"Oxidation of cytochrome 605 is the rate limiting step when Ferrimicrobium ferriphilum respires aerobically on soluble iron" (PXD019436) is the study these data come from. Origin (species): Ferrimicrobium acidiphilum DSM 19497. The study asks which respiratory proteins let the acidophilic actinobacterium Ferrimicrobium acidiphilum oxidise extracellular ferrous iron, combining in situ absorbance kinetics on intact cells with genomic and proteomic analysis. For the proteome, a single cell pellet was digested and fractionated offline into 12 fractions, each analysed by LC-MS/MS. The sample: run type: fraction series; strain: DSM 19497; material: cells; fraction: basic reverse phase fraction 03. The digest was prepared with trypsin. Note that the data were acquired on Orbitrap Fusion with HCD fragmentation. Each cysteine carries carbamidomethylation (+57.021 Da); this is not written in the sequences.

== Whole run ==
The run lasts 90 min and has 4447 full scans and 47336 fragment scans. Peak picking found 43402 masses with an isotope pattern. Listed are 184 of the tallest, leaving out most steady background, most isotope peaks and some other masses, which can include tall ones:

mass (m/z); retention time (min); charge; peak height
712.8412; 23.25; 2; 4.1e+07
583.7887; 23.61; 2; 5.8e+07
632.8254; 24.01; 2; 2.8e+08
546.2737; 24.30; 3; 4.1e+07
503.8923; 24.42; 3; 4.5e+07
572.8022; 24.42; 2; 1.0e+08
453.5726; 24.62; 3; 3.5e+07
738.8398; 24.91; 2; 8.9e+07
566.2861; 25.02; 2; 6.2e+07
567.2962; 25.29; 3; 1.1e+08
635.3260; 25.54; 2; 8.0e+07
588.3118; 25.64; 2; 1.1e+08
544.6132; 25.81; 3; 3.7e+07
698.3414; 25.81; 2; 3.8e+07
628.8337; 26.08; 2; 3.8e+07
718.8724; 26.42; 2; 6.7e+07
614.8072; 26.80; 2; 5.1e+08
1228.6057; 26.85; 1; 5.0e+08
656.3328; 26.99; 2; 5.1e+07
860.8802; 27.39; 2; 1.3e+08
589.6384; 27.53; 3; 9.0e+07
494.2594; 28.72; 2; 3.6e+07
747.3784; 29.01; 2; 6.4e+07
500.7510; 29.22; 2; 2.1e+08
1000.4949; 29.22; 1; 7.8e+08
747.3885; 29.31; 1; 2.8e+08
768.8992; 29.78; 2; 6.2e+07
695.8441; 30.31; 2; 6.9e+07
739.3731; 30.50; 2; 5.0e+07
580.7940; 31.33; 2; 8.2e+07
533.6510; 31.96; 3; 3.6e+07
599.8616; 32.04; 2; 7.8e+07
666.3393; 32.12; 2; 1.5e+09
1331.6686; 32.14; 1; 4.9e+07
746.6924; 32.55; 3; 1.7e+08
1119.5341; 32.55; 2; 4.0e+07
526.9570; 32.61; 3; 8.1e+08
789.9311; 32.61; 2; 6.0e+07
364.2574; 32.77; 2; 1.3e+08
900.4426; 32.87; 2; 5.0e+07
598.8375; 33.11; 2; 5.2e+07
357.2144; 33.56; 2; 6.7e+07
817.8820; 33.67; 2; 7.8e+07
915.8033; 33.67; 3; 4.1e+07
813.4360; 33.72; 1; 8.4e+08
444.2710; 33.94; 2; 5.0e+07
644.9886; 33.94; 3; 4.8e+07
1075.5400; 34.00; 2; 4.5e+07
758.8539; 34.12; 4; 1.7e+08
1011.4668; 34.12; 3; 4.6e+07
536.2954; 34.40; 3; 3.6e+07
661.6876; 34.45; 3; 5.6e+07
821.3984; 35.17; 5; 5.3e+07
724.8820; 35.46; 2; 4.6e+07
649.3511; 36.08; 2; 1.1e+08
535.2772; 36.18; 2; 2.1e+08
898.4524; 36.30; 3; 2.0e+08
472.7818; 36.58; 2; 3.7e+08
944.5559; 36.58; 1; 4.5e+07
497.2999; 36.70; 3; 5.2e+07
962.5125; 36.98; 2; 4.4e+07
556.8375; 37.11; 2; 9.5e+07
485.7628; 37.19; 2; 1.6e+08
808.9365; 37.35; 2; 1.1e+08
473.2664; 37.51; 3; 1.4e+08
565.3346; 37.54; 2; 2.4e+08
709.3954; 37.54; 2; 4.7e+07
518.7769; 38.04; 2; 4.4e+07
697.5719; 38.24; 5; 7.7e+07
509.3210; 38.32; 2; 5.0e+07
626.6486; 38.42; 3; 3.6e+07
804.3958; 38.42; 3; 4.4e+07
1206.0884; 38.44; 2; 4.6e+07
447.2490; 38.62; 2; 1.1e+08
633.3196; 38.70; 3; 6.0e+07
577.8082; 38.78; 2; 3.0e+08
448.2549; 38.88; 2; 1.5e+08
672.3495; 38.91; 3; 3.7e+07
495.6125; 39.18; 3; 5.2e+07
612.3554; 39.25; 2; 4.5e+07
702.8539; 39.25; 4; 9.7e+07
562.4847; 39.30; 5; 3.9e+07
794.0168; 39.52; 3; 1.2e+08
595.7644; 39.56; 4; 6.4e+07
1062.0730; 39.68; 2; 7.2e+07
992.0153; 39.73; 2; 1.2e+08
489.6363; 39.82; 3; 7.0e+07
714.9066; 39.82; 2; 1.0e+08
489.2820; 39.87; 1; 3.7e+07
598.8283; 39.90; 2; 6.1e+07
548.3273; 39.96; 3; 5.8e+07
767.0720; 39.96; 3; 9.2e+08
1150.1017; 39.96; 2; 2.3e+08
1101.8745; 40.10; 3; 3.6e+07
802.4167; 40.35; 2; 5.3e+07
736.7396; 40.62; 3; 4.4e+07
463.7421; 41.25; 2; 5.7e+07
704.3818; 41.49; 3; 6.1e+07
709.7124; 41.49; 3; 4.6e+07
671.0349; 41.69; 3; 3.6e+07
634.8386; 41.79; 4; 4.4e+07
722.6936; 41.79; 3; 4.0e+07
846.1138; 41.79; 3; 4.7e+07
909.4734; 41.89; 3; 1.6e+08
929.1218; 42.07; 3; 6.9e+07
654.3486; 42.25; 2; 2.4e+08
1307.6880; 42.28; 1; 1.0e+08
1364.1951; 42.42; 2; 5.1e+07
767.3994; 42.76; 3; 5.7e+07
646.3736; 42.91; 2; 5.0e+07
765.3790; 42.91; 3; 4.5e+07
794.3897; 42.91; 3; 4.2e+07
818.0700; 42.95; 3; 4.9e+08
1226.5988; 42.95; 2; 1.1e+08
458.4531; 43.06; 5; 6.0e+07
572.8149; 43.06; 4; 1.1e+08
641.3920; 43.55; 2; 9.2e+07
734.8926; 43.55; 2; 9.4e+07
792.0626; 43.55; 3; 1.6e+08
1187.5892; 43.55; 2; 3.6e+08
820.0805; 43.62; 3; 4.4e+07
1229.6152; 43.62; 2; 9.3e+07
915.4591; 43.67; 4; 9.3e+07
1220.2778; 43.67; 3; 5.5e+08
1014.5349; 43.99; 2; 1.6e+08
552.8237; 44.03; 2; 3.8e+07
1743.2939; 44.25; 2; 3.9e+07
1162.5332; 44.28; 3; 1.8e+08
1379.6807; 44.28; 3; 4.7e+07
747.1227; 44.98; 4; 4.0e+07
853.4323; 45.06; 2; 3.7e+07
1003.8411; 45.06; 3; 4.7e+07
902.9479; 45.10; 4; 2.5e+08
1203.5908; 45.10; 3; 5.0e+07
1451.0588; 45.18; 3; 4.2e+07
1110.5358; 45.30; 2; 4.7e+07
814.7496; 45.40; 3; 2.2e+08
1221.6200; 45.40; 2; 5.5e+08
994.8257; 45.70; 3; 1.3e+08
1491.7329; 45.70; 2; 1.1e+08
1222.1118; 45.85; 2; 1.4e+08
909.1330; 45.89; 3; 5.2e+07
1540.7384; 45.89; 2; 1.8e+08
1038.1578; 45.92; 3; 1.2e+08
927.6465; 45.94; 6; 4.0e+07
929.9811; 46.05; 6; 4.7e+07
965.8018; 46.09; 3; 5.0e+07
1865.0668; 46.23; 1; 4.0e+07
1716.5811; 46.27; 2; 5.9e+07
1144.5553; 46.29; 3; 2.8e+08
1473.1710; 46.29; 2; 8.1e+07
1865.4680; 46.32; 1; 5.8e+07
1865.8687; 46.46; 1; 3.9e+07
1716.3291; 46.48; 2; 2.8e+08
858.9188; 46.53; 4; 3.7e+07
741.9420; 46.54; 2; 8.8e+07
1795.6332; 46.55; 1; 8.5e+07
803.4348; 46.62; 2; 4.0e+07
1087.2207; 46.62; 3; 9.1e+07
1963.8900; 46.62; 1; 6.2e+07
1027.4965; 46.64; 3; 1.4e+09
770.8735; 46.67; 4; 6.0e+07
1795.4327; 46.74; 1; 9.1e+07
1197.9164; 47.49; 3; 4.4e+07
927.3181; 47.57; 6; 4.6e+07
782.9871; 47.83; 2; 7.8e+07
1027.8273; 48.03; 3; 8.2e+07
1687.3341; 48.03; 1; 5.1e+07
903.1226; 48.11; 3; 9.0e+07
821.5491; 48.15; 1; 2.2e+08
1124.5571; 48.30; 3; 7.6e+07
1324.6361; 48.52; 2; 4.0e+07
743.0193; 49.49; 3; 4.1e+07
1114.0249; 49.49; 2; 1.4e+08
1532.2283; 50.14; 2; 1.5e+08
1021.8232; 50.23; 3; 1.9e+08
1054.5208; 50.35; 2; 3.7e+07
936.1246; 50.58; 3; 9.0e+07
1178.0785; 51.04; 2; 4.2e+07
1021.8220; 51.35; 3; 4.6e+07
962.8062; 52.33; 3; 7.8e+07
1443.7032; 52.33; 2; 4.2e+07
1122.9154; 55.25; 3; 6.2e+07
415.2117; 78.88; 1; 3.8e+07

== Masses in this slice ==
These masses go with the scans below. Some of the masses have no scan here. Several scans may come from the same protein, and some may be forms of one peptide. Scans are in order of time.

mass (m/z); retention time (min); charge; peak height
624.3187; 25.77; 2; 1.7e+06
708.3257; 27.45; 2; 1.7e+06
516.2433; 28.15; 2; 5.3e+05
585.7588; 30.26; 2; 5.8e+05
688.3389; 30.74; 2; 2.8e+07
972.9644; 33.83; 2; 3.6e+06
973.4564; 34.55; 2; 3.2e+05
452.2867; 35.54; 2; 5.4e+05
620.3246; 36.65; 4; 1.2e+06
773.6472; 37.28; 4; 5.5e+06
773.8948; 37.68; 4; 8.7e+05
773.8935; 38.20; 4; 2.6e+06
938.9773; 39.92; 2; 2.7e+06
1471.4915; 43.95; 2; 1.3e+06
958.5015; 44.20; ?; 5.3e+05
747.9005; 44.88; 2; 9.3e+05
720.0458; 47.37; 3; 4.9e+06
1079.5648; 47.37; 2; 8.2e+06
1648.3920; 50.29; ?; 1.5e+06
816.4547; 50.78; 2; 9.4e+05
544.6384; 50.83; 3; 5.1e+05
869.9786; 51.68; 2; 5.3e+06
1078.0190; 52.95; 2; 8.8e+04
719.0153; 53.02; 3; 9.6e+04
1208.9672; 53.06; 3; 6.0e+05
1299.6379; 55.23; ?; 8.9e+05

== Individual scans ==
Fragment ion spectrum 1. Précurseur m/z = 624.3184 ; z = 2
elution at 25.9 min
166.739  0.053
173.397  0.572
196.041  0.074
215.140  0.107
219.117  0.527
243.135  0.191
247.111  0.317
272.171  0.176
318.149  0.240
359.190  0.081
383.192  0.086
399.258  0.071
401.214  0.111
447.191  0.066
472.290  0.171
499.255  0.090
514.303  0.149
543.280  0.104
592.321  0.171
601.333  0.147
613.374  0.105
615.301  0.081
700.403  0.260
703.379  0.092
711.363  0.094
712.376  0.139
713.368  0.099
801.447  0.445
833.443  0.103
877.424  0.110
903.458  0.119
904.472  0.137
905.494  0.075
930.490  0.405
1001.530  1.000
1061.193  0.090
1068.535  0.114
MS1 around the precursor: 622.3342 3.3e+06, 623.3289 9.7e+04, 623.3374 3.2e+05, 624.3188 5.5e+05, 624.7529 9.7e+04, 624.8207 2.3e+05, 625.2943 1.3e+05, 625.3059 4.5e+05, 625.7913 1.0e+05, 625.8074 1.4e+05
Top candidate: M[+15.9949]VAETSVIEPR, 99%
From: NADH-quinone oxidoreductase subunit J (nuoJ, A0A0D8FWL4)
Ion assignments: 215.14 internal IE-CO | 219.12 a2 | 243.14 internal IE | 247.11 b2 | 272.17 y2 | 318.15 b3 | 383.19 b4-CH4SO | 401.21 y3 | 447.19 b4 | 514.30 y4 | 592.32 precursor-CH4SO++ | 613.37 y5 | 700.40 y6 | 801.45 y7 | 930.49 y8 | 1001.53 y9

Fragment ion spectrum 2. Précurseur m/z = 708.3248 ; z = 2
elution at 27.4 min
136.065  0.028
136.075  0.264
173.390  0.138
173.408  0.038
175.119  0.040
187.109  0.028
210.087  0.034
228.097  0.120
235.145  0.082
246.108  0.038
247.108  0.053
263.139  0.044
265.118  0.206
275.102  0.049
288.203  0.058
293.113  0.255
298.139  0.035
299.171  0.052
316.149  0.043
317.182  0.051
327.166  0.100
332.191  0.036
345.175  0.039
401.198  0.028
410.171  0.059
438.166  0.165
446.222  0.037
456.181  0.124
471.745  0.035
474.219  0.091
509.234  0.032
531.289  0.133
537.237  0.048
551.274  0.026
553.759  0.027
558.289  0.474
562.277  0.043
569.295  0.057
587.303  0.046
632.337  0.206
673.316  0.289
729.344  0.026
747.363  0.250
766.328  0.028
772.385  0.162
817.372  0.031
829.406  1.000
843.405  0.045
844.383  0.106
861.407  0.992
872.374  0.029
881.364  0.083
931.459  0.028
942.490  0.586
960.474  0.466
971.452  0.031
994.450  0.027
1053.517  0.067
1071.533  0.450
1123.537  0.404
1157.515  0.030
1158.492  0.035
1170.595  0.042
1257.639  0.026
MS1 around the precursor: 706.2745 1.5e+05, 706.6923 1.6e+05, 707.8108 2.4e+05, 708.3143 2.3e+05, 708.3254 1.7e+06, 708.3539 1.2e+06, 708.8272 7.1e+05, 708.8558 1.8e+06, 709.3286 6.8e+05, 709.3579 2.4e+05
Top candidate: EYYVNDTGGQ[+0.9840]IR, 95%
From: Arginine--tRNA ligase (argS, A0A0D8FYN6)
Ion assignments: 136.08 Y immonium | 175.12 y1 | 235.15 internal YV-CO | 263.14 internal YV | 265.12 a2 | 275.10 b2-H2O | 288.20 y2 | 293.11 b2 | 438.17 b3-H2O | 456.18 b3 | 531.29 y5 | 537.24 b4-H2O | 553.76 y10-NH3++ | 562.28 y10++ | 632.34 y6 | 747.36 y7 | 844.38 y8-NH3 | 861.41 y8 | 960.47 y9 | 1123.54 y10

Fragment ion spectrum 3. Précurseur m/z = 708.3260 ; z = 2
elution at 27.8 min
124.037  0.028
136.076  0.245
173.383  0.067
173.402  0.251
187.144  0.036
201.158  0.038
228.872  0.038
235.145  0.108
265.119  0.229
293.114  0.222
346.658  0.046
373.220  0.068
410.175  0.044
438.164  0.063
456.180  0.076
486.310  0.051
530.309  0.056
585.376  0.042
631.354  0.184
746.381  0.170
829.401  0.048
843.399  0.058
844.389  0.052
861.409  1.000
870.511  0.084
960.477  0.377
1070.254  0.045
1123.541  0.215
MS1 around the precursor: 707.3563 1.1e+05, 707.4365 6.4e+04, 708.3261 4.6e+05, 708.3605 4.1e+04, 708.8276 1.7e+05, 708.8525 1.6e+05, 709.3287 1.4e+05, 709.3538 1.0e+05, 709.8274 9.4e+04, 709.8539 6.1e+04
Same precursor as scan 2 and at about the same time. A modification may sit on another residue here, which would move the fragments between the two sites. Shared peaks include scan 2's b2, b3, y8, y9 and y10.
Top candidate: EYYVN[+0.9840]DTGGQIR, 99%
From: Arginine--tRNA ligase (argS, A0A0D8FYN6)
Ion assignments: 136.08 Y immonium | 265.12 a2 | 293.11 b2 | 438.16 b3-H2O | 456.18 b3 | 530.31 y5 | 631.35 y6 | 746.38 y7 | 843.40 y8-H2O | 844.39 y8-NH3 | 861.41 y8 | 960.48 y9 | 1123.54 y10

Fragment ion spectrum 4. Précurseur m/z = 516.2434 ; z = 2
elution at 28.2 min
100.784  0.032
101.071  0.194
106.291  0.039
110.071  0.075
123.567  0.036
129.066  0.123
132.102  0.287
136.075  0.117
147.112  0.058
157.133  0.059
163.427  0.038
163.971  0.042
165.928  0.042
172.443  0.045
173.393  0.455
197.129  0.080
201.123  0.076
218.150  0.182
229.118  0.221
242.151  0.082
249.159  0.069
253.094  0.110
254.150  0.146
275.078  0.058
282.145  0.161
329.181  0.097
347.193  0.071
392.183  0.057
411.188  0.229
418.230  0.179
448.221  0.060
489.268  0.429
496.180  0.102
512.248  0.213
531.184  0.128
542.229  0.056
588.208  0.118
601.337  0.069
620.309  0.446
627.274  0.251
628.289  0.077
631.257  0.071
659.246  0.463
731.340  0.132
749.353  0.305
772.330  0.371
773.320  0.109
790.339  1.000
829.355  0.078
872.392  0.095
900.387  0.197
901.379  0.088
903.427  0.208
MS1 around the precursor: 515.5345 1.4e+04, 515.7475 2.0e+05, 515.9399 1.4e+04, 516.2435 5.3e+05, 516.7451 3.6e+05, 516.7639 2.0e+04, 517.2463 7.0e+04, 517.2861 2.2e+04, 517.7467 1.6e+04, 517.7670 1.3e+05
Top candidate: GAIYDHDGAL, 99%
From: Arginine--tRNA ligase (argS, A0A0D8FYN6)
Ion assignments: 101.07 a2 | 110.07 H immonium | 129.07 b2 | 132.10 y1 | 136.08 Y immonium | 242.15 b3 | 392.18 internal IYD | 512.25 y5 | 531.18 internal YDHD | 627.27 y6 | 772.33 b7 | 790.34 y7 | 829.36 b8 | 872.39 a9 | 900.39 b9 | 903.43 y8

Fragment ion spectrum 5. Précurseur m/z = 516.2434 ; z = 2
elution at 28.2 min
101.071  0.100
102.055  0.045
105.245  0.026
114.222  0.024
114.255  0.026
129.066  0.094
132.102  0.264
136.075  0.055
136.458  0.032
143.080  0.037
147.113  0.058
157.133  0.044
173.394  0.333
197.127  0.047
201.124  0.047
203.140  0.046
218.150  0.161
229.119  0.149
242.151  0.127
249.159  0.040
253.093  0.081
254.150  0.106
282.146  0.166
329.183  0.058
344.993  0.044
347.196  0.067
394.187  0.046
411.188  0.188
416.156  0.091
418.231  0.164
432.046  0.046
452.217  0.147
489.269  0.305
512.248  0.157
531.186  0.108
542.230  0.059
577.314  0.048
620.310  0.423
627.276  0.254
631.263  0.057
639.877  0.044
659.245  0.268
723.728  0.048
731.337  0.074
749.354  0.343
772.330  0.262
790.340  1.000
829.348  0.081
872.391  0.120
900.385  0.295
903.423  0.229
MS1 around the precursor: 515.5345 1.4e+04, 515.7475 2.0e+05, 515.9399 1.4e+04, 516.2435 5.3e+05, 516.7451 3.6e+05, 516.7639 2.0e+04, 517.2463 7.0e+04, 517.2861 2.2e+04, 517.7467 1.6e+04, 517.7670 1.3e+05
The same precursor as scan 4 and at about the same time. Recurring here: that scan's b7, b8, b9, y1, y5, y6, y7 and y8.
Top candidate: GAIYDHDGAL, 99%
From: Arginine--tRNA ligase (argS, A0A0D8FYN6)
Ion assignments: 101.07 a2 | 129.07 b2 | 132.10 y1 | 136.08 Y immonium | 203.14 y2 | 242.15 b3 | 253.09 internal DH | 416.16 internal YDH | 452.22 y8++ | 512.25 y5 | 531.19 internal YDHD | 627.28 y6 | 772.33 b7 | 790.34 y7 | 829.35 b8 | 872.39 a9 | 900.39 b9 | 903.42 y8

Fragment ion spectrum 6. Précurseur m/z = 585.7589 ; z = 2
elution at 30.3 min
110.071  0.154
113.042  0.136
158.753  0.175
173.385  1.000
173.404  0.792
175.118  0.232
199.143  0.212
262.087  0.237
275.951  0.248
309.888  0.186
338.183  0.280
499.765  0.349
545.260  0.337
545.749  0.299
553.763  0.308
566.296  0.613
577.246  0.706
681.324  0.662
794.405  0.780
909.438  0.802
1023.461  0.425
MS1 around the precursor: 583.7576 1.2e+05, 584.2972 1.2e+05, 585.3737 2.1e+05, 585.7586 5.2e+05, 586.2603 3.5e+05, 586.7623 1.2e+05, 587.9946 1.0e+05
Top candidate: M[+15.9949]NDLDDLYR, 99%
From: Zinc-dependent sulfurtransferase SufU (sufU, A0A0D8FY45)
Ion assignments: 175.12 y1 | 262.09 b2 | 338.18 y2 | 553.76 precursor-CH4SO++ | 566.30 y4 | 577.25 precursor-NH3++ | 681.32 y5 | 794.41 y6 | 909.44 y7 | 1023.46 y8

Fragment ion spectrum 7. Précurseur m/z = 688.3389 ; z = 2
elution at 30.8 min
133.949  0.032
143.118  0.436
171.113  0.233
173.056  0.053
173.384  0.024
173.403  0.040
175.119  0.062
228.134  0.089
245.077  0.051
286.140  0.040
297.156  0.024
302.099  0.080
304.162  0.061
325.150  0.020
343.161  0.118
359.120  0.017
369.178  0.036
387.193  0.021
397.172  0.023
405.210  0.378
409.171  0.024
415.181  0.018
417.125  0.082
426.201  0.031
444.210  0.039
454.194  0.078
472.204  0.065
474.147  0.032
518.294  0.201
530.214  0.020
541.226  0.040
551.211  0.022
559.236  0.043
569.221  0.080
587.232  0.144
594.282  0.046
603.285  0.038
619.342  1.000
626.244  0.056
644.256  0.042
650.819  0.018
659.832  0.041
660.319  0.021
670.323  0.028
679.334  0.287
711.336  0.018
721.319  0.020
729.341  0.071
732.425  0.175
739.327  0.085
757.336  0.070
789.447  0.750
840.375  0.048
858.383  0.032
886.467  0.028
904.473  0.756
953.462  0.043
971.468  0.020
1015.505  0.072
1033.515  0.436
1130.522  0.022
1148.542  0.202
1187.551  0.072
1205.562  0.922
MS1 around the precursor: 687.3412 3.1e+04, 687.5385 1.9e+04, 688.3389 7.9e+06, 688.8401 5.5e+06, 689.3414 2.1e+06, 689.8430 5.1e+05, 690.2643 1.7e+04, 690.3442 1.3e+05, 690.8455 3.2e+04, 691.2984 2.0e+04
Top candidate: GLGDQ[+0.9840]DGITITER, 99%
From: cysteine-S-conjugate beta-lyase (patB, A0A0D8FX10)
Ion assignments: 143.12 a2 | 171.11 b2 | 173.06 internal GD | 175.12 y1 | 228.13 b3 | 245.08 internal DQ[+0.9840] | 286.14 internal LGD | 302.10 internal GDQ[+0.9840] | 304.16 y2 | 325.15 b4-H2O | 343.16 b4 | 405.21 y3 | 415.18 internal LGDQ[+0.9840] | 417.13 internal GDQ[+0.9840]D | 444.21 a5 | 454.19 b5-H2O | 472.20 b5 | 518.29 y4 | 559.24 a6 | 569.22 b6-H2O | 587.23 b6 | 594.28 y11-H2O++ | 603.29 y11++ | 619.34 y5 | 626.24 b7-H2O | 644.26 b7 | 650.82 y12-H2O++ | 659.83 y12++ | 679.33 precursor-H2O++ | 729.34 a8 | 732.43 y6 | 739.33 b8-H2O | 757.34 b8 | 789.45 y7 | 840.38 b9-H2O | 858.38 b9 | 886.47 y8-H2O | 904.47 y8 | 953.46 b10-H2O | 971.47 b10 | 1015.51 y9-H2O | 1033.52 y9 | 1148.54 y10 | 1187.55 y11-H2O | 1205.56 y11

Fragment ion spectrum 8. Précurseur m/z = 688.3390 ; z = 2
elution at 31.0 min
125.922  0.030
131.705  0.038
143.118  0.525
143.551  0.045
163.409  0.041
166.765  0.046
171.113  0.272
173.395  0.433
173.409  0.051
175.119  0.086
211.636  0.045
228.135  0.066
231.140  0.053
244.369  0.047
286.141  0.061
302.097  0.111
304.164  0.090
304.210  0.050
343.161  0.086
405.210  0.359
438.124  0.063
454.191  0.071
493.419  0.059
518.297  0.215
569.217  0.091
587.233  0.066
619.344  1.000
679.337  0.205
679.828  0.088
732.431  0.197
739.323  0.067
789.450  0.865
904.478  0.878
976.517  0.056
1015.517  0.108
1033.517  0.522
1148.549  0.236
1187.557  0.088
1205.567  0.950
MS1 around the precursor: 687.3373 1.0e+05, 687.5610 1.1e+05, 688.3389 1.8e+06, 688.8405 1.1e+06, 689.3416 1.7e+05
The same precursor as scan 7 and at about the same time. Shared peaks include that scan's y4, y5, y6, y7, y8, y9, y10 and y11.
Top candidate: GLGDQ[+0.9840]DGITITER, 99%
From: cysteine-S-conjugate beta-lyase (patB, A0A0D8FX10)
Ion assignments: 143.12 a2 | 171.11 b2 | 175.12 y1 | 228.14 b3 | 286.14 internal LGD | 302.10 internal GDQ[+0.9840] | 304.16 y2 | 343.16 b4 | 405.21 y3 | 454.19 b5-H2O | 518.30 y4 | 569.22 b6-H2O | 587.23 b6 | 619.34 y5 | 679.34 precursor-H2O++ | 679.83 precursor-NH3++ | 732.43 y6 | 739.32 b8-H2O | 789.45 y7 | 904.48 y8 | 1015.52 y9-H2O | 1033.52 y9 | 1148.55 y10 | 1187.56 y11-H2O | 1205.57 y11

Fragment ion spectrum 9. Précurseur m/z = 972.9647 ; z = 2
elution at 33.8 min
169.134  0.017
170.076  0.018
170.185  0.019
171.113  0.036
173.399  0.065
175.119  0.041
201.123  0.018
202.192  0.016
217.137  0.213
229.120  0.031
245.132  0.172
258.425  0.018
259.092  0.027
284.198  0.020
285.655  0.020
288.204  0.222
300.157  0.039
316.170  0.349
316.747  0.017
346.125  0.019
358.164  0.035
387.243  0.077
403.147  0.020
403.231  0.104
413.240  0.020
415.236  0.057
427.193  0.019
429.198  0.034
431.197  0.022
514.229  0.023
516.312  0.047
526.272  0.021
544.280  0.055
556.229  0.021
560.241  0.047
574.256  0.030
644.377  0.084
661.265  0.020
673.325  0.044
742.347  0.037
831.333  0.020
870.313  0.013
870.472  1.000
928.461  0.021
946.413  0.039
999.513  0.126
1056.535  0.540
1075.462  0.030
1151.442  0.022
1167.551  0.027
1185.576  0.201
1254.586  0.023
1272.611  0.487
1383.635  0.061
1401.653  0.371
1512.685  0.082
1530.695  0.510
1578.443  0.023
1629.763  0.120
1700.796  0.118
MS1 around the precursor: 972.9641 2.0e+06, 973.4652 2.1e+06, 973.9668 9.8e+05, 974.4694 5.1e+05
Top candidate: MIAVEESEGEPEQIDLR, 99%
From: Zinc-dependent sulfurtransferase SufU (sufU, A0A0D8FY45)
Ion assignments: 171.11 internal AV | 175.12 y1 | 201.12 internal VE-CO | 217.14 a2 | 229.12 internal VE | 245.13 b2 | 259.09 internal EE | 284.20 internal IAV | 288.20 y2 | 300.16 internal AVE | 316.17 b3 | 346.13 internal EES | 358.16 internal VEE | 387.24 a4 | 403.15 internal ESEG | 403.23 y3 | 413.24 internal IAVE | 415.24 b4 | 429.20 internal AVEE | 516.31 y4 | 526.27 b5-H2O | 544.28 b5 | 644.38 y5 | 673.33 b6 | 742.35 b7-H2O | 870.47 y7 | 946.41 b9 | 999.51 y8 | 1056.54 y9 | 1075.46 b10 | 1185.58 y10 | 1272.61 y11 | 1383.64 y12-H2O | 1401.65 y12 | 1512.69 y13-H2O | 1530.70 y13 | 1629.76 y14 | 1700.80 y15

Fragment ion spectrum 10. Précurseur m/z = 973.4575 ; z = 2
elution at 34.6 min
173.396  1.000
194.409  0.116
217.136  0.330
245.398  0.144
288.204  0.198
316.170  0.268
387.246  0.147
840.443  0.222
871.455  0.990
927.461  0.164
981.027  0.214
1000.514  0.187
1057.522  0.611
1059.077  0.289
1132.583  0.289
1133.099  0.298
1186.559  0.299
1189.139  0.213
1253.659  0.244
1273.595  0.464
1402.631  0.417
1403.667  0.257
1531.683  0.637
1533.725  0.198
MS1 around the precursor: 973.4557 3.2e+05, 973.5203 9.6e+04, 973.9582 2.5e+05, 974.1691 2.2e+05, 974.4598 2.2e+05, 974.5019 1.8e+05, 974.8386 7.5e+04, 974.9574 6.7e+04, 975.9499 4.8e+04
Compared with scan 9, the neutral mass is about 0.99 Da heavier. Shared peaks include that scan's b3 and y2. Shifted by that mass: that scan's y7 to 871.46, y9 to 1057.52, y10 to 1186.56, y11 to 1273.60, y12 to 1402.63.
Top candidate: MIAVEESEGEPEQ[+0.9840]IDLR, 90%
From: Zinc-dependent sulfurtransferase SufU (sufU, A0A0D8FY45)
Ion assignments: 217.14 a2 | 288.20 y2 | 316.17 b3 | 871.46 y7 | 1057.52 y9 | 1186.56 y10 | 1273.60 y11 | 1402.63 y12 | 1531.68 y13

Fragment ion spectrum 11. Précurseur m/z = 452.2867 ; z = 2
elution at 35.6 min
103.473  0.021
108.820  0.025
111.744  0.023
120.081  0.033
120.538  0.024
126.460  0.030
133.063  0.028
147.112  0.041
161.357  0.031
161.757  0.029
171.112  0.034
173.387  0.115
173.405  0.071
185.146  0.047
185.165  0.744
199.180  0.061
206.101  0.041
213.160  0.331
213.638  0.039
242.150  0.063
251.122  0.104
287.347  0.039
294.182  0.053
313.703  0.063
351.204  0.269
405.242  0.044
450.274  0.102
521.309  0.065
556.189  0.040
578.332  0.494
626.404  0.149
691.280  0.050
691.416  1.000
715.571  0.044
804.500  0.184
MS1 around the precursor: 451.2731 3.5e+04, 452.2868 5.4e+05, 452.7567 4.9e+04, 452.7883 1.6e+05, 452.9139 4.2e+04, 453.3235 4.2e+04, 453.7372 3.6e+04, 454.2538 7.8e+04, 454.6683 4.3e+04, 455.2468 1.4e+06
Top candidate: VLLGAVGFK, 99%
From: Uncharacterized protein (FEAC_24340, A0A0D8FRA0)
Ion assignments: 120.08 F immonium | 147.11 y1 | 171.11 internal LG | 185.17 a2 | 213.16 b2 | 242.15 internal LGA | 294.18 y2 | 351.20 y3 | 450.27 y4 | 521.31 y5 | 578.33 y6 | 691.42 y7 | 804.50 y8

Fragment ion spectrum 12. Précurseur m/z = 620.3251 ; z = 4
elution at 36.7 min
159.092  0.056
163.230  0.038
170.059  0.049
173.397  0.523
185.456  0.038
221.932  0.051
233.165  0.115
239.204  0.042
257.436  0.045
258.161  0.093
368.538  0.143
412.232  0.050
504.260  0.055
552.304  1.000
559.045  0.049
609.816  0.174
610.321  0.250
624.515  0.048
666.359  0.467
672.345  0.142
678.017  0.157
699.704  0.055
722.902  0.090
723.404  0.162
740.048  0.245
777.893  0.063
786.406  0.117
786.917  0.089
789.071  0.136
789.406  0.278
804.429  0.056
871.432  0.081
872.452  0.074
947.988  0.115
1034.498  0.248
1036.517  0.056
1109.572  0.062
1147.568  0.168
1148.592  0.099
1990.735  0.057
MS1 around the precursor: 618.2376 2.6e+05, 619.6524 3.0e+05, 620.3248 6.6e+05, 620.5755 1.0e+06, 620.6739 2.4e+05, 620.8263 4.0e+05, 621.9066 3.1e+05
Top candidate: LFSVHGTEYLIDPQSSYPLRR, 90%
From: Uncharacterized protein (FEAC_24340, A0A0D8FRA0)
Ion assignments: 233.17 a2 | 368.54 y9+++ | 552.30 y9++ | 609.82 y10++ | 610.32 y10++ M+1 | 666.36 y11++ | 678.02 y17+++ | 722.90 y12++ | 740.05 y19+++ | 789.07 y20+++ | 789.41 y20+++ M+1 | 804.43 y13++ | 871.43 b8 | 947.99 y16++ | 1034.50 b9 | 1109.57 y19++

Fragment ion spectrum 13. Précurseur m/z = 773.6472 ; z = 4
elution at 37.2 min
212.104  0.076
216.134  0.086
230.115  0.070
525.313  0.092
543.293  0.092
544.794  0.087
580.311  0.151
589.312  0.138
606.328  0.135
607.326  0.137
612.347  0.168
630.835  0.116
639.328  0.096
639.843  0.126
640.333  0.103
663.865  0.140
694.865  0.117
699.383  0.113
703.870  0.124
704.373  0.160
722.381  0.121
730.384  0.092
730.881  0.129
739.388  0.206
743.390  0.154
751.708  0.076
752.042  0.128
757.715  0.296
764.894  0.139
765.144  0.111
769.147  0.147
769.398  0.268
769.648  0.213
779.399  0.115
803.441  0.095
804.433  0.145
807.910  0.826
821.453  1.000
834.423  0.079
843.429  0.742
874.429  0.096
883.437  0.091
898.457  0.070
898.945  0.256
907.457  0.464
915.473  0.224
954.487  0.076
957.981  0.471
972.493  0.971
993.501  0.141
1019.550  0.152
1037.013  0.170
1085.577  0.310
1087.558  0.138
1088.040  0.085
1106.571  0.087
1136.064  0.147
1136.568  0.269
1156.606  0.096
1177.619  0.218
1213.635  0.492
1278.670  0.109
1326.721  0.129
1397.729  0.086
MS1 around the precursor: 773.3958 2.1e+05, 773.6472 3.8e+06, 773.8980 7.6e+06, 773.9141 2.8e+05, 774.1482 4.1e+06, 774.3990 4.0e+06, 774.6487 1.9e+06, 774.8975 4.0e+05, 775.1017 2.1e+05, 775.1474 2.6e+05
Top candidate: SKPNPPTVPTSATQAGCALGALGATMSGHLAK, 99%
From: Uncharacterized protein (FEAC_24340, A0A0D8FRA0)
Ion assignments: 212.10 internal PN | 216.13 b2 | 230.12 internal TQ | 525.31 y5 | 543.29 y11++ | 544.79 b11-H2O++ | 580.31 b12-H2O++ | 589.31 b12++ | 606.33 internal PNPPTV | 607.33 y13++ | 612.35 y6 | 630.84 b13-H2O++ | 639.84 b13++ | 663.87 y14++ | 694.87 b14-H2O++ | 699.38 y15++ | 703.87 b14++ | 704.37 b7-H2O | 722.38 b7 | 730.38 b15-H2O++ | 730.88 b15-NH3++ | 739.39 b15++ | 743.39 y7 | 757.72 y24+++ | 769.15 precursor-H2O++++ | 769.40 precursor-NH3++++ | 769.65 precursor-NH3++++ M+1 | 779.40 y16++ | 803.44 b8-H2O | 804.43 b8-NH3 | 807.91 y17++ | 821.45 b8 | 834.42 y18-H2O++ | 843.43 y18++ | 874.43 b18-H2O++ | 883.44 b18++ | 898.95 y19-NH3++ | 907.46 y19++ | 915.47 y9 | 954.49 y10-H2O | 957.98 y20++ | 972.49 y10 | 993.50 y21++ | 1019.55 b10 | 1037.01 y22++ | 1085.58 y11 | 1136.06 y24++ | 1136.57 y24++ M+1 | 1156.61 y12 | 1177.62 b12 | 1213.64 y13 | 1278.67 b13 | 1326.72 y14

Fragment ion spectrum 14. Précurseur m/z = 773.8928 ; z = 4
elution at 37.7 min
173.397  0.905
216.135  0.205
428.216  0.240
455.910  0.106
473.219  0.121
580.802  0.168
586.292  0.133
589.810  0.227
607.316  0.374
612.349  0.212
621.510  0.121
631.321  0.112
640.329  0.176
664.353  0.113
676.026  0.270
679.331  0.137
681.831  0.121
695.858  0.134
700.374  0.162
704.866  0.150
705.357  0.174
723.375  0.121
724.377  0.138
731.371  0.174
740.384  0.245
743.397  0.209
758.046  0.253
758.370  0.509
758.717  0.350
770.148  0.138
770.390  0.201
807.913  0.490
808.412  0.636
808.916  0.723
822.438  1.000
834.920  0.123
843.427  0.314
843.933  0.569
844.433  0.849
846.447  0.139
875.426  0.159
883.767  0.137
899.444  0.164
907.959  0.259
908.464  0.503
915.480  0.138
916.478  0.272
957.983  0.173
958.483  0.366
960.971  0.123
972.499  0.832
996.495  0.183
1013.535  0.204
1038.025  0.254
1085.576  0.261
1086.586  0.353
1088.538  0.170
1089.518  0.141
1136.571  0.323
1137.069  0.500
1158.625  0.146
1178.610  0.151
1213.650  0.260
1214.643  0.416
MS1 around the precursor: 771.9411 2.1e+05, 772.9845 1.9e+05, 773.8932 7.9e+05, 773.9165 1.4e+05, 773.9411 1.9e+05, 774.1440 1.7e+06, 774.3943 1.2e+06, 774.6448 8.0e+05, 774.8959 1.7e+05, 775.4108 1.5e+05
Compared with scan 13, this peptide measures about 0.98 Da heavier. Shared peaks include scan 13's y9, y10, y11, y13, y13++, y17++, y18++ and y20++. Moved by the same mass, divided by the ion's charge: scan 13's b7 to 723.38, b8 to 822.44, b12 to 1178.61, b12++ to 589.81, b13++ to 640.33.
Top candidate: SKPN[+0.9840]PPTVPTSATQAGCALGALGATMSGHLAK, 85%; alternatively another sequence or form, 15%
From: Uncharacterized protein (FEAC_24340, A0A0D8FRA0)
Ion assignments: 216.14 b2 | 428.22 b4 | 580.80 b12-H2O++ | 589.81 b12++ | 607.32 y13++ | 612.35 y6 | 631.32 b13-H2O++ | 640.33 b13++ | 695.86 b14-NH3++ | 705.36 b7-H2O | 723.38 b7 | 731.37 b15-NH3++ | 743.40 y7 | 770.39 y16-H2O++ | 807.91 y17++ | 808.41 y17++ M+1 | 808.92 y17++ M+2 | 822.44 b8 | 834.92 y18-NH3++ | 843.43 y18++ | 843.93 y18++ M+1 | 844.43 y8 | 875.43 b18-NH3++ | 915.48 y9 | 957.98 y20++ | 958.48 y20++ M+1 | 972.50 y10 | 1085.58 y11 | 1086.59 y11 M+1 | 1178.61 b12 | 1213.65 y13

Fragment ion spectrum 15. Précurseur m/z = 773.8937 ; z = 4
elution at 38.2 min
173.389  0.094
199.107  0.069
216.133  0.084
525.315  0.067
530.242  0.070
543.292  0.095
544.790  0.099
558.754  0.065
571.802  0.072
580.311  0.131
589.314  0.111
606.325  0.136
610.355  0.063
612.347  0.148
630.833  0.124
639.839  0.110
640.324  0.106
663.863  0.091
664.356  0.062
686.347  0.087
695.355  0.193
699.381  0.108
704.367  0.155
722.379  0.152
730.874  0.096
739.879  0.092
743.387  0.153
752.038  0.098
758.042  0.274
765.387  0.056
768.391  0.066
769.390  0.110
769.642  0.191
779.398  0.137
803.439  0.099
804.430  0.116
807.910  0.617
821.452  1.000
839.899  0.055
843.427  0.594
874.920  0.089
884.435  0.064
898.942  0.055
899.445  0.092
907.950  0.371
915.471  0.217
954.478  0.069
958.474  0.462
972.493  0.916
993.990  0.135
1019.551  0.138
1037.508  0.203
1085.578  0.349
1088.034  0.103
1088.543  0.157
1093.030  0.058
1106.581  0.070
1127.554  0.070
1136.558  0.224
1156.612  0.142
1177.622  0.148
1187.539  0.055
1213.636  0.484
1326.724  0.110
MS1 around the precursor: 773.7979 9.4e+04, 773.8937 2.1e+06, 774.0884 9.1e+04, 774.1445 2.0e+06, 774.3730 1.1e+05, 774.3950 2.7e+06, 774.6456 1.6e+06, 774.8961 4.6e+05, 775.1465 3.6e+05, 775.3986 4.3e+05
The same precursor as scan 14 and at about the same time. A modification may sit on another residue here, which would move the fragments between the two sites. The peaks in common include that scan's y6, y7, y9, y10, y11, y13, y17++ and y18++.
Top candidate: SKPNPPTVPTSATQ[+0.9840]AGCALGALGATMSGHLAK, 98%
From: Uncharacterized protein (FEAC_24340, A0A0D8FRA0)
Ion assignments: 199.11 b2-NH3 | 216.13 b2 | 525.32 y5 | 543.29 y11++ | 544.79 b11-H2O++ | 580.31 b12-H2O++ | 589.31 b12++ | 606.33 internal PNPPTV | 612.35 y6 | 630.83 b13-H2O++ | 639.84 b13++ | 663.86 y14++ | 695.36 b14-H2O++ | 699.38 y15++ | 722.38 b7 | 730.87 b15-H2O++ | 739.88 b15++ | 743.39 y7 | 758.04 y24+++ | 768.39 b16++ | 769.39 precursor-H2O++++ | 769.64 precursor-NH3++++ | 779.40 y16++ | 803.44 b8-H2O | 804.43 b8-NH3 | 807.91 y17++ | 821.45 b8 | 843.43 y18++ | 874.92 b18-H2O++ | 898.94 y19-H2O++ | 899.45 y19-H2O++ M+1 | 907.95 y19++ | 915.47 y9 | 954.48 y10-H2O | 958.47 y20++ | 972.49 y10 | 993.99 y21++ | 1019.55 b10 | 1037.51 y22++ | 1085.58 y11 | 1088.03 y23++ | 1088.54 y23++ M+1 | 1106.58 b11 | 1127.55 y24-H2O++ | 1136.56 y24++ | 1156.61 y12 | 1177.62 b12 | 1213.64 y13 | 1326.72 y14

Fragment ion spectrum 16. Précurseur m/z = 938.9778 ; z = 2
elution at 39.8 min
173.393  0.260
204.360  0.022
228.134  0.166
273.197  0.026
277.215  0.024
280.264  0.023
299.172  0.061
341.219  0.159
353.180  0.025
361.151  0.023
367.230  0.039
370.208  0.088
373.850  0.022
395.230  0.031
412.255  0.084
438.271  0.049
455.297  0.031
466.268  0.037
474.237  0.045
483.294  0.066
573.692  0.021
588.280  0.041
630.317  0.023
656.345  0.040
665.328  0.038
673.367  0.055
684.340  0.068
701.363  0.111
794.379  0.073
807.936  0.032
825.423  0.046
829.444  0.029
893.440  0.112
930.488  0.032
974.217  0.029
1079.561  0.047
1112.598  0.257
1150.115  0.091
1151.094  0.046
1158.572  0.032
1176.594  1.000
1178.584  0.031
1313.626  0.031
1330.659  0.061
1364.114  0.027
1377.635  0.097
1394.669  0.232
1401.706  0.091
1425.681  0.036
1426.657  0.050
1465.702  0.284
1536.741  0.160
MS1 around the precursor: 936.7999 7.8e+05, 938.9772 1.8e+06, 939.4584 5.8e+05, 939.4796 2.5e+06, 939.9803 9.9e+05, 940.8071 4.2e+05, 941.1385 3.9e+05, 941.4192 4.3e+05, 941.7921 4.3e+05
Top candidate: LNLAAW[+31.9898]PSVVETM[+15.9949]IER, 90%
From: cysteine-S-conjugate beta-lyase (patB, A0A0D8FX10)
Ion assignments: 228.13 b2 | 299.17 internal NLA | 341.22 b3 | 361.15 internal AAW[+31.9898] | 370.21 internal NLAA | 395.23 b4-NH3 | 412.26 b4 | 455.30 a5 | 466.27 b5-NH3 | 474.24 internal LAAW[+31.9898] | 483.29 b5 | 665.33 y5 | 673.37 a6 | 684.34 b6-NH3 | 701.36 b6 | 794.38 y6 | 825.42 y14++ | 829.44 y7-CH4SO | 893.44 y7 | 1112.60 y10-CH4SO | 1158.57 y10-H2O | 1176.59 y10 | 1330.66 y11-CH4SO | 1377.64 y11-NH3 | 1394.67 y11 | 1401.71 y12-CH4SO | 1465.70 y12 | 1536.74 y13

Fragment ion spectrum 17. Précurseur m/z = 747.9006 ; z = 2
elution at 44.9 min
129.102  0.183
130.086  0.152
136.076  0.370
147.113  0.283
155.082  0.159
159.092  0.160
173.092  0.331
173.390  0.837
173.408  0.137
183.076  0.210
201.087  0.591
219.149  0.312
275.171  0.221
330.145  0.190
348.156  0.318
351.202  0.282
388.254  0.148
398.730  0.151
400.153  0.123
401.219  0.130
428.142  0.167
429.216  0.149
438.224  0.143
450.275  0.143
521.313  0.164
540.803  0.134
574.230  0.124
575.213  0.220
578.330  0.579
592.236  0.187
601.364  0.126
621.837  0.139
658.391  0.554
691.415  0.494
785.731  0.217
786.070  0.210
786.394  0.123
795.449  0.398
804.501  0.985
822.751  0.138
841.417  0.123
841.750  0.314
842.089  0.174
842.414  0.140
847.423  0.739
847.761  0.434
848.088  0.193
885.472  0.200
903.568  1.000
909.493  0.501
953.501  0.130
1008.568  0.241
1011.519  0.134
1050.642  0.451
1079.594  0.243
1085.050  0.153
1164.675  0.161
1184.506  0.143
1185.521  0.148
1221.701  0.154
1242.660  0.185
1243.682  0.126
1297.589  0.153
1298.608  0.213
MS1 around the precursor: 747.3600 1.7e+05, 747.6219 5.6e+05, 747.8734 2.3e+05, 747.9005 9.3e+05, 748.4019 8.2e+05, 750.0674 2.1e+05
Against scan 11, this peptide measures about 591.23 Da heavier. The peaks in common include scan 11's y1, y3, y4, y5, y6, y7 and y8.
Top candidate: N[+0.9840]GTGNFVLLGAVGFK, 95%
From: Uncharacterized protein (FEAC_24340, A0A0D8FRA0)
Ion assignments: 129.10 y1-H2O | 130.09 y1-NH3 | 147.11 y1 | 351.20 y3 | 428.14 b5-NH3 | 450.28 y4 | 521.31 y5 | 574.23 b6-H2O | 575.21 b6-NH3 | 578.33 y6 | 592.24 b6 | 691.42 y7 | 804.50 y8 | 903.57 y9 | 1050.64 y10 | 1164.68 y11 | 1221.70 y12

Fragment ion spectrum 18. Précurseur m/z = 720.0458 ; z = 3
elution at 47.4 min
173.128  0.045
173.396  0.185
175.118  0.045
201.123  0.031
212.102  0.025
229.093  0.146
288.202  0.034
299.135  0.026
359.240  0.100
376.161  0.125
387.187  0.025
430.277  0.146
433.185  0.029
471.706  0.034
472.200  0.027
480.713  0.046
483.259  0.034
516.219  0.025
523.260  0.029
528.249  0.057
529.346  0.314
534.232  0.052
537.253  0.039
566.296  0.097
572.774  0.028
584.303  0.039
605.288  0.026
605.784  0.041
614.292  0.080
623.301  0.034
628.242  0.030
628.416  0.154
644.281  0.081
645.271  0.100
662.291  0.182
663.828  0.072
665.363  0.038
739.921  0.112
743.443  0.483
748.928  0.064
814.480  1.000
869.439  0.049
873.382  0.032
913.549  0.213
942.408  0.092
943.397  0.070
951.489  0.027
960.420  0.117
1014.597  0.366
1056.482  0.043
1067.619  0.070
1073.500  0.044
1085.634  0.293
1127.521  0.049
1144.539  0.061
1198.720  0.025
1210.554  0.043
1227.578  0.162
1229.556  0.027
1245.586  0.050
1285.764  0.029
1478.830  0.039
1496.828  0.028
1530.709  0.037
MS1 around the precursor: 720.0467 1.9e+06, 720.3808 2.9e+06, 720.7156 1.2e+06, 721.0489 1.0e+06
Top candidate: NNFGTQPNSLATVADVVAALR, 99%
From: cysteine-S-conjugate beta-lyase (patB, A0A0D8FX10)
Ion assignments: 173.13 internal SL-CO | 175.12 y1 | 201.12 internal SL | 212.10 internal PN | 229.09 b2 | 288.20 y2 | 299.14 internal PNS | 359.24 y3 | 376.16 b3 | 387.19 internal TVAD | 430.28 y4 | 433.19 b4 | 483.26 internal PNSLA | 516.22 b5-H2O | 529.35 y5 | 534.23 b5 | 584.30 internal PNSLAT | 628.42 y6 | 644.28 b6-H2O | 645.27 b6-NH3 | 662.29 b6 | 739.92 y15-H2O++ | 743.44 y7 | 748.93 y15++ | 814.48 y8 | 873.38 b8 | 913.55 y9 | 942.41 b9-H2O | 943.40 b9-NH3 | 960.42 b9 | 1014.60 y10 | 1056.48 b10-NH3 | 1067.62 y11-H2O | 1073.50 b10 | 1085.63 y11 | 1127.52 b11-NH3 | 1144.54 b11 | 1198.72 y12 | 1227.58 b12-H2O | 1245.59 b12 | 1285.76 y13 | 1478.83 y15-H2O | 1530.71 b15

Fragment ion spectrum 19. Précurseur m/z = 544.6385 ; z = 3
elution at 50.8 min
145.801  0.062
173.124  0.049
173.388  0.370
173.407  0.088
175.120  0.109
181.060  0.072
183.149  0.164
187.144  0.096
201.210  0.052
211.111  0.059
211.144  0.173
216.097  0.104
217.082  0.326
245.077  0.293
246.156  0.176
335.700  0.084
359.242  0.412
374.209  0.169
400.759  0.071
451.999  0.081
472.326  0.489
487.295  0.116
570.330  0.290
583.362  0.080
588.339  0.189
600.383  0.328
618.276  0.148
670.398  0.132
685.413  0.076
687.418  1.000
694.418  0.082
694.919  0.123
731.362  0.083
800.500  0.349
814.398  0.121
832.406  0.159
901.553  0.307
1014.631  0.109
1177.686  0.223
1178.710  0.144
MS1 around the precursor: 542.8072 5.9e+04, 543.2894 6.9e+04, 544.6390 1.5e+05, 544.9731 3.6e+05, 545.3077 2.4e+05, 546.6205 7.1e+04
Top candidate: DEPIYLTISQLIAR, 99%
From: Leucine--tRNA ligase (leuS, A0A0D8FV22)
Ion assignments: 175.12 y1 | 183.15 internal PI-CO | 211.14 internal PI | 216.10 internal SQ | 217.08 a2 | 245.08 b2 | 246.16 y2 | 335.70 y6-NH3++ | 359.24 y3 | 374.21 internal PIY | 400.76 y7++ | 472.33 y4 | 487.30 internal PIYL | 583.36 y5-NH3 | 588.34 internal PIYLT | 600.38 y5 | 618.28 b5 | 670.40 y6-NH3 | 685.41 y12-H2O++ | 687.42 y6 | 694.42 y12++ | 694.92 y12++ M+1 | 731.36 b6 | 800.50 y7 | 814.40 b7-H2O | 832.41 b7 | 901.55 y8 | 1014.63 y9 | 1177.69 y10

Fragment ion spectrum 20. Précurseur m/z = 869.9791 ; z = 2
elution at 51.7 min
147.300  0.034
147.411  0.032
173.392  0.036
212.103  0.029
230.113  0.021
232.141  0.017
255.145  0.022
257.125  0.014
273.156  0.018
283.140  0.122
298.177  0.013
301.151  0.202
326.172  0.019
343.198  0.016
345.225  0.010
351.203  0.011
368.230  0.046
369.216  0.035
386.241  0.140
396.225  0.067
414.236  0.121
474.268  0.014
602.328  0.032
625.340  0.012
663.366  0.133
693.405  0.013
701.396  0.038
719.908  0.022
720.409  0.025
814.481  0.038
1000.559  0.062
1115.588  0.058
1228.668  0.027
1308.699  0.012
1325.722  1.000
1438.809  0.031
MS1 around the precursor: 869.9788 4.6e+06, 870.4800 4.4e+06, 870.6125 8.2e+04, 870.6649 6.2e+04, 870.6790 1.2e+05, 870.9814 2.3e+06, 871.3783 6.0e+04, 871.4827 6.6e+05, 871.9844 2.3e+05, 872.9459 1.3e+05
Top candidate: AGTAIPLDWLVQELGR, 99%
From: Arginine--tRNA ligase (argS, A0A0D8FYN6)
Ion assignments: 212.10 b3-H2O | 230.11 b3 | 232.14 y2 | 273.16 a4 | 283.14 b4-H2O | 301.15 b4 | 326.17 internal PLD | 343.20 internal GTAI | 345.23 y3 | 386.24 a5 | 396.23 b5-H2O | 414.24 b5 | 474.27 y4 | 602.33 y5 | 625.34 internal PLDWL | 663.37 y11++ | 701.40 y6 | 719.91 y12++ | 720.41 y12++ M+1 | 814.48 y7 | 1000.56 y8 | 1115.59 y9 | 1228.67 y10 | 1308.70 y11-NH3 | 1325.72 y11 | 1438.81 y12

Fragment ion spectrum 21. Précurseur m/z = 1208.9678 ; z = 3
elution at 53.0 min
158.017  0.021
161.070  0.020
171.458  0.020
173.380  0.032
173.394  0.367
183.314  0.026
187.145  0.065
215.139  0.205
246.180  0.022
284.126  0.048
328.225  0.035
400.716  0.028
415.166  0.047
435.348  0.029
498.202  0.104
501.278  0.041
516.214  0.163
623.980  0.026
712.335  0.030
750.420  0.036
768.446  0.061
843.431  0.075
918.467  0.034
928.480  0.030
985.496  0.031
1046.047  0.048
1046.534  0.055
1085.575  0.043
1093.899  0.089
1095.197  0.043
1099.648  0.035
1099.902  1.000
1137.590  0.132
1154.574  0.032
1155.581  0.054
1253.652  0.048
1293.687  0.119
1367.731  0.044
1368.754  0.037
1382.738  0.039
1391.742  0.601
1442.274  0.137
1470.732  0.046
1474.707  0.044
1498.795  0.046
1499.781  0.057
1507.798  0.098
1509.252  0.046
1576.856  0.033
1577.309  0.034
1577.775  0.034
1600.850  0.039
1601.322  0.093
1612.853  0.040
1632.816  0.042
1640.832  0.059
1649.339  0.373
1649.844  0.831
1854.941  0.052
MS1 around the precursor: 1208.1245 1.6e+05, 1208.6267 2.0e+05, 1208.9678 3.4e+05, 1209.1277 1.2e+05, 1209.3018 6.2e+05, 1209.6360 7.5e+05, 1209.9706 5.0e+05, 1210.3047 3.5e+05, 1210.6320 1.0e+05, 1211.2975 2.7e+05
Top candidate: TLIPGEMTPVGGTIALTNIIGTHEPFVDQ[+0.9840]FDVLK, 60%; alternatively another sequence or form, 40%
From: Uncharacterized protein (FEAC_24340, A0A0D8FRA0), if the peptide is right
Ion assignments: 187.15 a2 | 215.14 b2 | 284.13 internal PGE | 328.23 b3 | 415.17 internal PGEM | 516.21 internal PGEMT | 843.43 b8 | 1085.58 y19-NH3++ | 1099.90 y31+++ | 1137.59 y32+++ | 1293.69 y24++ | 1367.73 b14 | 1382.74 y26-H2O++ | 1391.74 y26++ | 1442.27 y27++ | 1474.71 y12 | 1498.80 y28-H2O++ | 1507.80 y28++ | 1632.82 y14 | 1640.83 y31-NH3++ | 1649.34 y31++ | 1649.84 y31++ M+1

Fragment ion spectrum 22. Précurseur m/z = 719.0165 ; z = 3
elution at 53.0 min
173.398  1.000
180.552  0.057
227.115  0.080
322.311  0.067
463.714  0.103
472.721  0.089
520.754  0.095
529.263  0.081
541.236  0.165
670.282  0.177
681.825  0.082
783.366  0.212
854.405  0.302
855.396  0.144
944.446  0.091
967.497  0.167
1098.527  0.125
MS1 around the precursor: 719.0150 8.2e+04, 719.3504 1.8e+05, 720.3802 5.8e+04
Top candidate: CATLPWNTLMIALEDAQAH, 90%
From: Zinc-dependent sulfurtransferase SufU (sufU, A0A0D8FY45)
Ion assignments: 227.12 y2 | 541.24 y5 | 670.28 y6 | 783.37 y7 | 854.41 y8 | 944.45 b8 | 967.50 y9 | 1098.53 y10

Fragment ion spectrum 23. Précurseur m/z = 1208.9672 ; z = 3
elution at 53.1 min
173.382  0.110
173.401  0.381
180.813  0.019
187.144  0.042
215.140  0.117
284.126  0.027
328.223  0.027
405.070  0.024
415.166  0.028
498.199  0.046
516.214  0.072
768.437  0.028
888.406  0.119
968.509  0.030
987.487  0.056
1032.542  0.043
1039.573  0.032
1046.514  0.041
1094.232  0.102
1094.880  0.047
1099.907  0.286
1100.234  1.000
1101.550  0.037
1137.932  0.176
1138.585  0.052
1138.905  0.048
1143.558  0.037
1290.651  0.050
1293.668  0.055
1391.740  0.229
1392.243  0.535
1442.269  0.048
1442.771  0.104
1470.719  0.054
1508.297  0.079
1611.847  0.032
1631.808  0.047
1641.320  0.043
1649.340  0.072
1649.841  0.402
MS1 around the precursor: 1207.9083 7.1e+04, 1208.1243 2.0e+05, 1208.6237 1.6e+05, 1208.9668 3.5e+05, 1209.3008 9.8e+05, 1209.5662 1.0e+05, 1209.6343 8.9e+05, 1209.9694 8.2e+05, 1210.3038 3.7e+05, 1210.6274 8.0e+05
Top candidate: TLIPGEMTPVGGTIALTN[+0.9840]IIGTHEPFVDQFDVLK, 45%; alternatively another sequence or form, 55%
From: Uncharacterized protein (FEAC_24340, A0A0D8FRA0), if the peptide is right
Ion assignments: 187.14 a2 | 215.14 b2 | 328.22 b3 | 1293.67 y24++ | 1391.74 y26++ | 1392.24 y26++ M+1 | 1442.27 y27++ | 1442.77 y27++ M+1 | 1631.81 y14 | 1649.34 y31++

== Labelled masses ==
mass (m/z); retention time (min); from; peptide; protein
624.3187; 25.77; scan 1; M[+15.9949]VAETSVIEPR; nuoJ
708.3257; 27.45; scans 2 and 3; EYYVN[+0.9840]DTGGQIR; argS
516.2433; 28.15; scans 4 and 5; GAIYDHDGAL; argS
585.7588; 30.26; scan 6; M[+15.9949]NDLDDLYR; sufU
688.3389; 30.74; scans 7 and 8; GLGDQ[+0.9840]DGITITER; patB
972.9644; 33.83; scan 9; MIAVEESEGEPEQIDLR; sufU
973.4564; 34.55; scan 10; MIAVEESEGEPEQ[+0.9840]IDLR; sufU
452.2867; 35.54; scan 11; VLLGAVGFK; Uncharacterized protein (A0A0D8FRA0)
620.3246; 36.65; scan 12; LFSVHGTEYLIDPQSSYPLRR; Uncharacterized protein (A0A0D8FRA0)
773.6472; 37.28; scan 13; SKPNPPTVPTSATQAGCALGALGATMSGHLAK; Uncharacterized protein (A0A0D8FRA0)
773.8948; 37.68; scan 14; SKPN[+0.9840]PPTVPTSATQAGCALGALGATMSGHLAK; Uncharacterized protein (A0A0D8FRA0)
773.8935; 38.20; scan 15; SKPNPPTVPTSATQ[+0.9840]AGCALGALGATMSGHLAK; Uncharacterized protein (A0A0D8FRA0)
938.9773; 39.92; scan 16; LNLAAW[+31.9898]PSVVETM[+15.9949]IER; patB
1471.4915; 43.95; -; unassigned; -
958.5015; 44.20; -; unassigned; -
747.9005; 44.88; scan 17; N[+0.9840]GTGNFVLLGAVGFK; Uncharacterized protein (A0A0D8FRA0)
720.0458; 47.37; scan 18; NNFGTQPNSLATVADVVAALR; patB
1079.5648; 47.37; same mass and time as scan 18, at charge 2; NNFGTQPNSLATVADVVAALR; patB
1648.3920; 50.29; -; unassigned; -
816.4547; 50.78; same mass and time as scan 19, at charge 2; DEPIYLTISQLIAR; leuS
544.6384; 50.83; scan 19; DEPIYLTISQLIAR; leuS
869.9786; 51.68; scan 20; AGTAIPLDWLVQELGR; argS
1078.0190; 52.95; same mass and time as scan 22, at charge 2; CATLPWNTLMIALEDAQAH; sufU
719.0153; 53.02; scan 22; CATLPWNTLMIALEDAQAH; sufU
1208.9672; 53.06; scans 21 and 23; TLIPGEMTPVGGTIALTNIIGTHEPFVDQ[+0.9840]FDVLK (uncertain); Uncharacterized protein (A0A0D8FRA0), if the peptide is right
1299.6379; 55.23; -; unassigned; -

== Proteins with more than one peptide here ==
- Scans 2, 3, 4, 5 and 20: 3 peptides of Arginine--tRNA ligase (argS, A0A0D8FYN6). These scans cover residues 164-175, 265-274 and 370-385 of its 540 residues.
- Scans 6, 9, 10 and 22: 3 peptides of Zinc-dependent sulfurtransferase SufU (sufU, A0A0D8FY45). These scans cover residues 1-9, 97-113 and 133-151 of its 151 residues.
- Scans 7, 8, 16 and 18: 3 peptides of cysteine-S-conjugate beta-lyase (patB, A0A0D8FX10). These scans cover residues 81-101, 307-319 and 366-381 of its 389 residues.
- Scans 11, 12, 13, 14, 15 and 17: 4 peptides of Uncharacterized protein (FEAC_24340, A0A0D8FRA0). These scans cover residues 49-80, 304-318 and 551-571 of its 683 residues. Scans 21 and 23 may belong here too.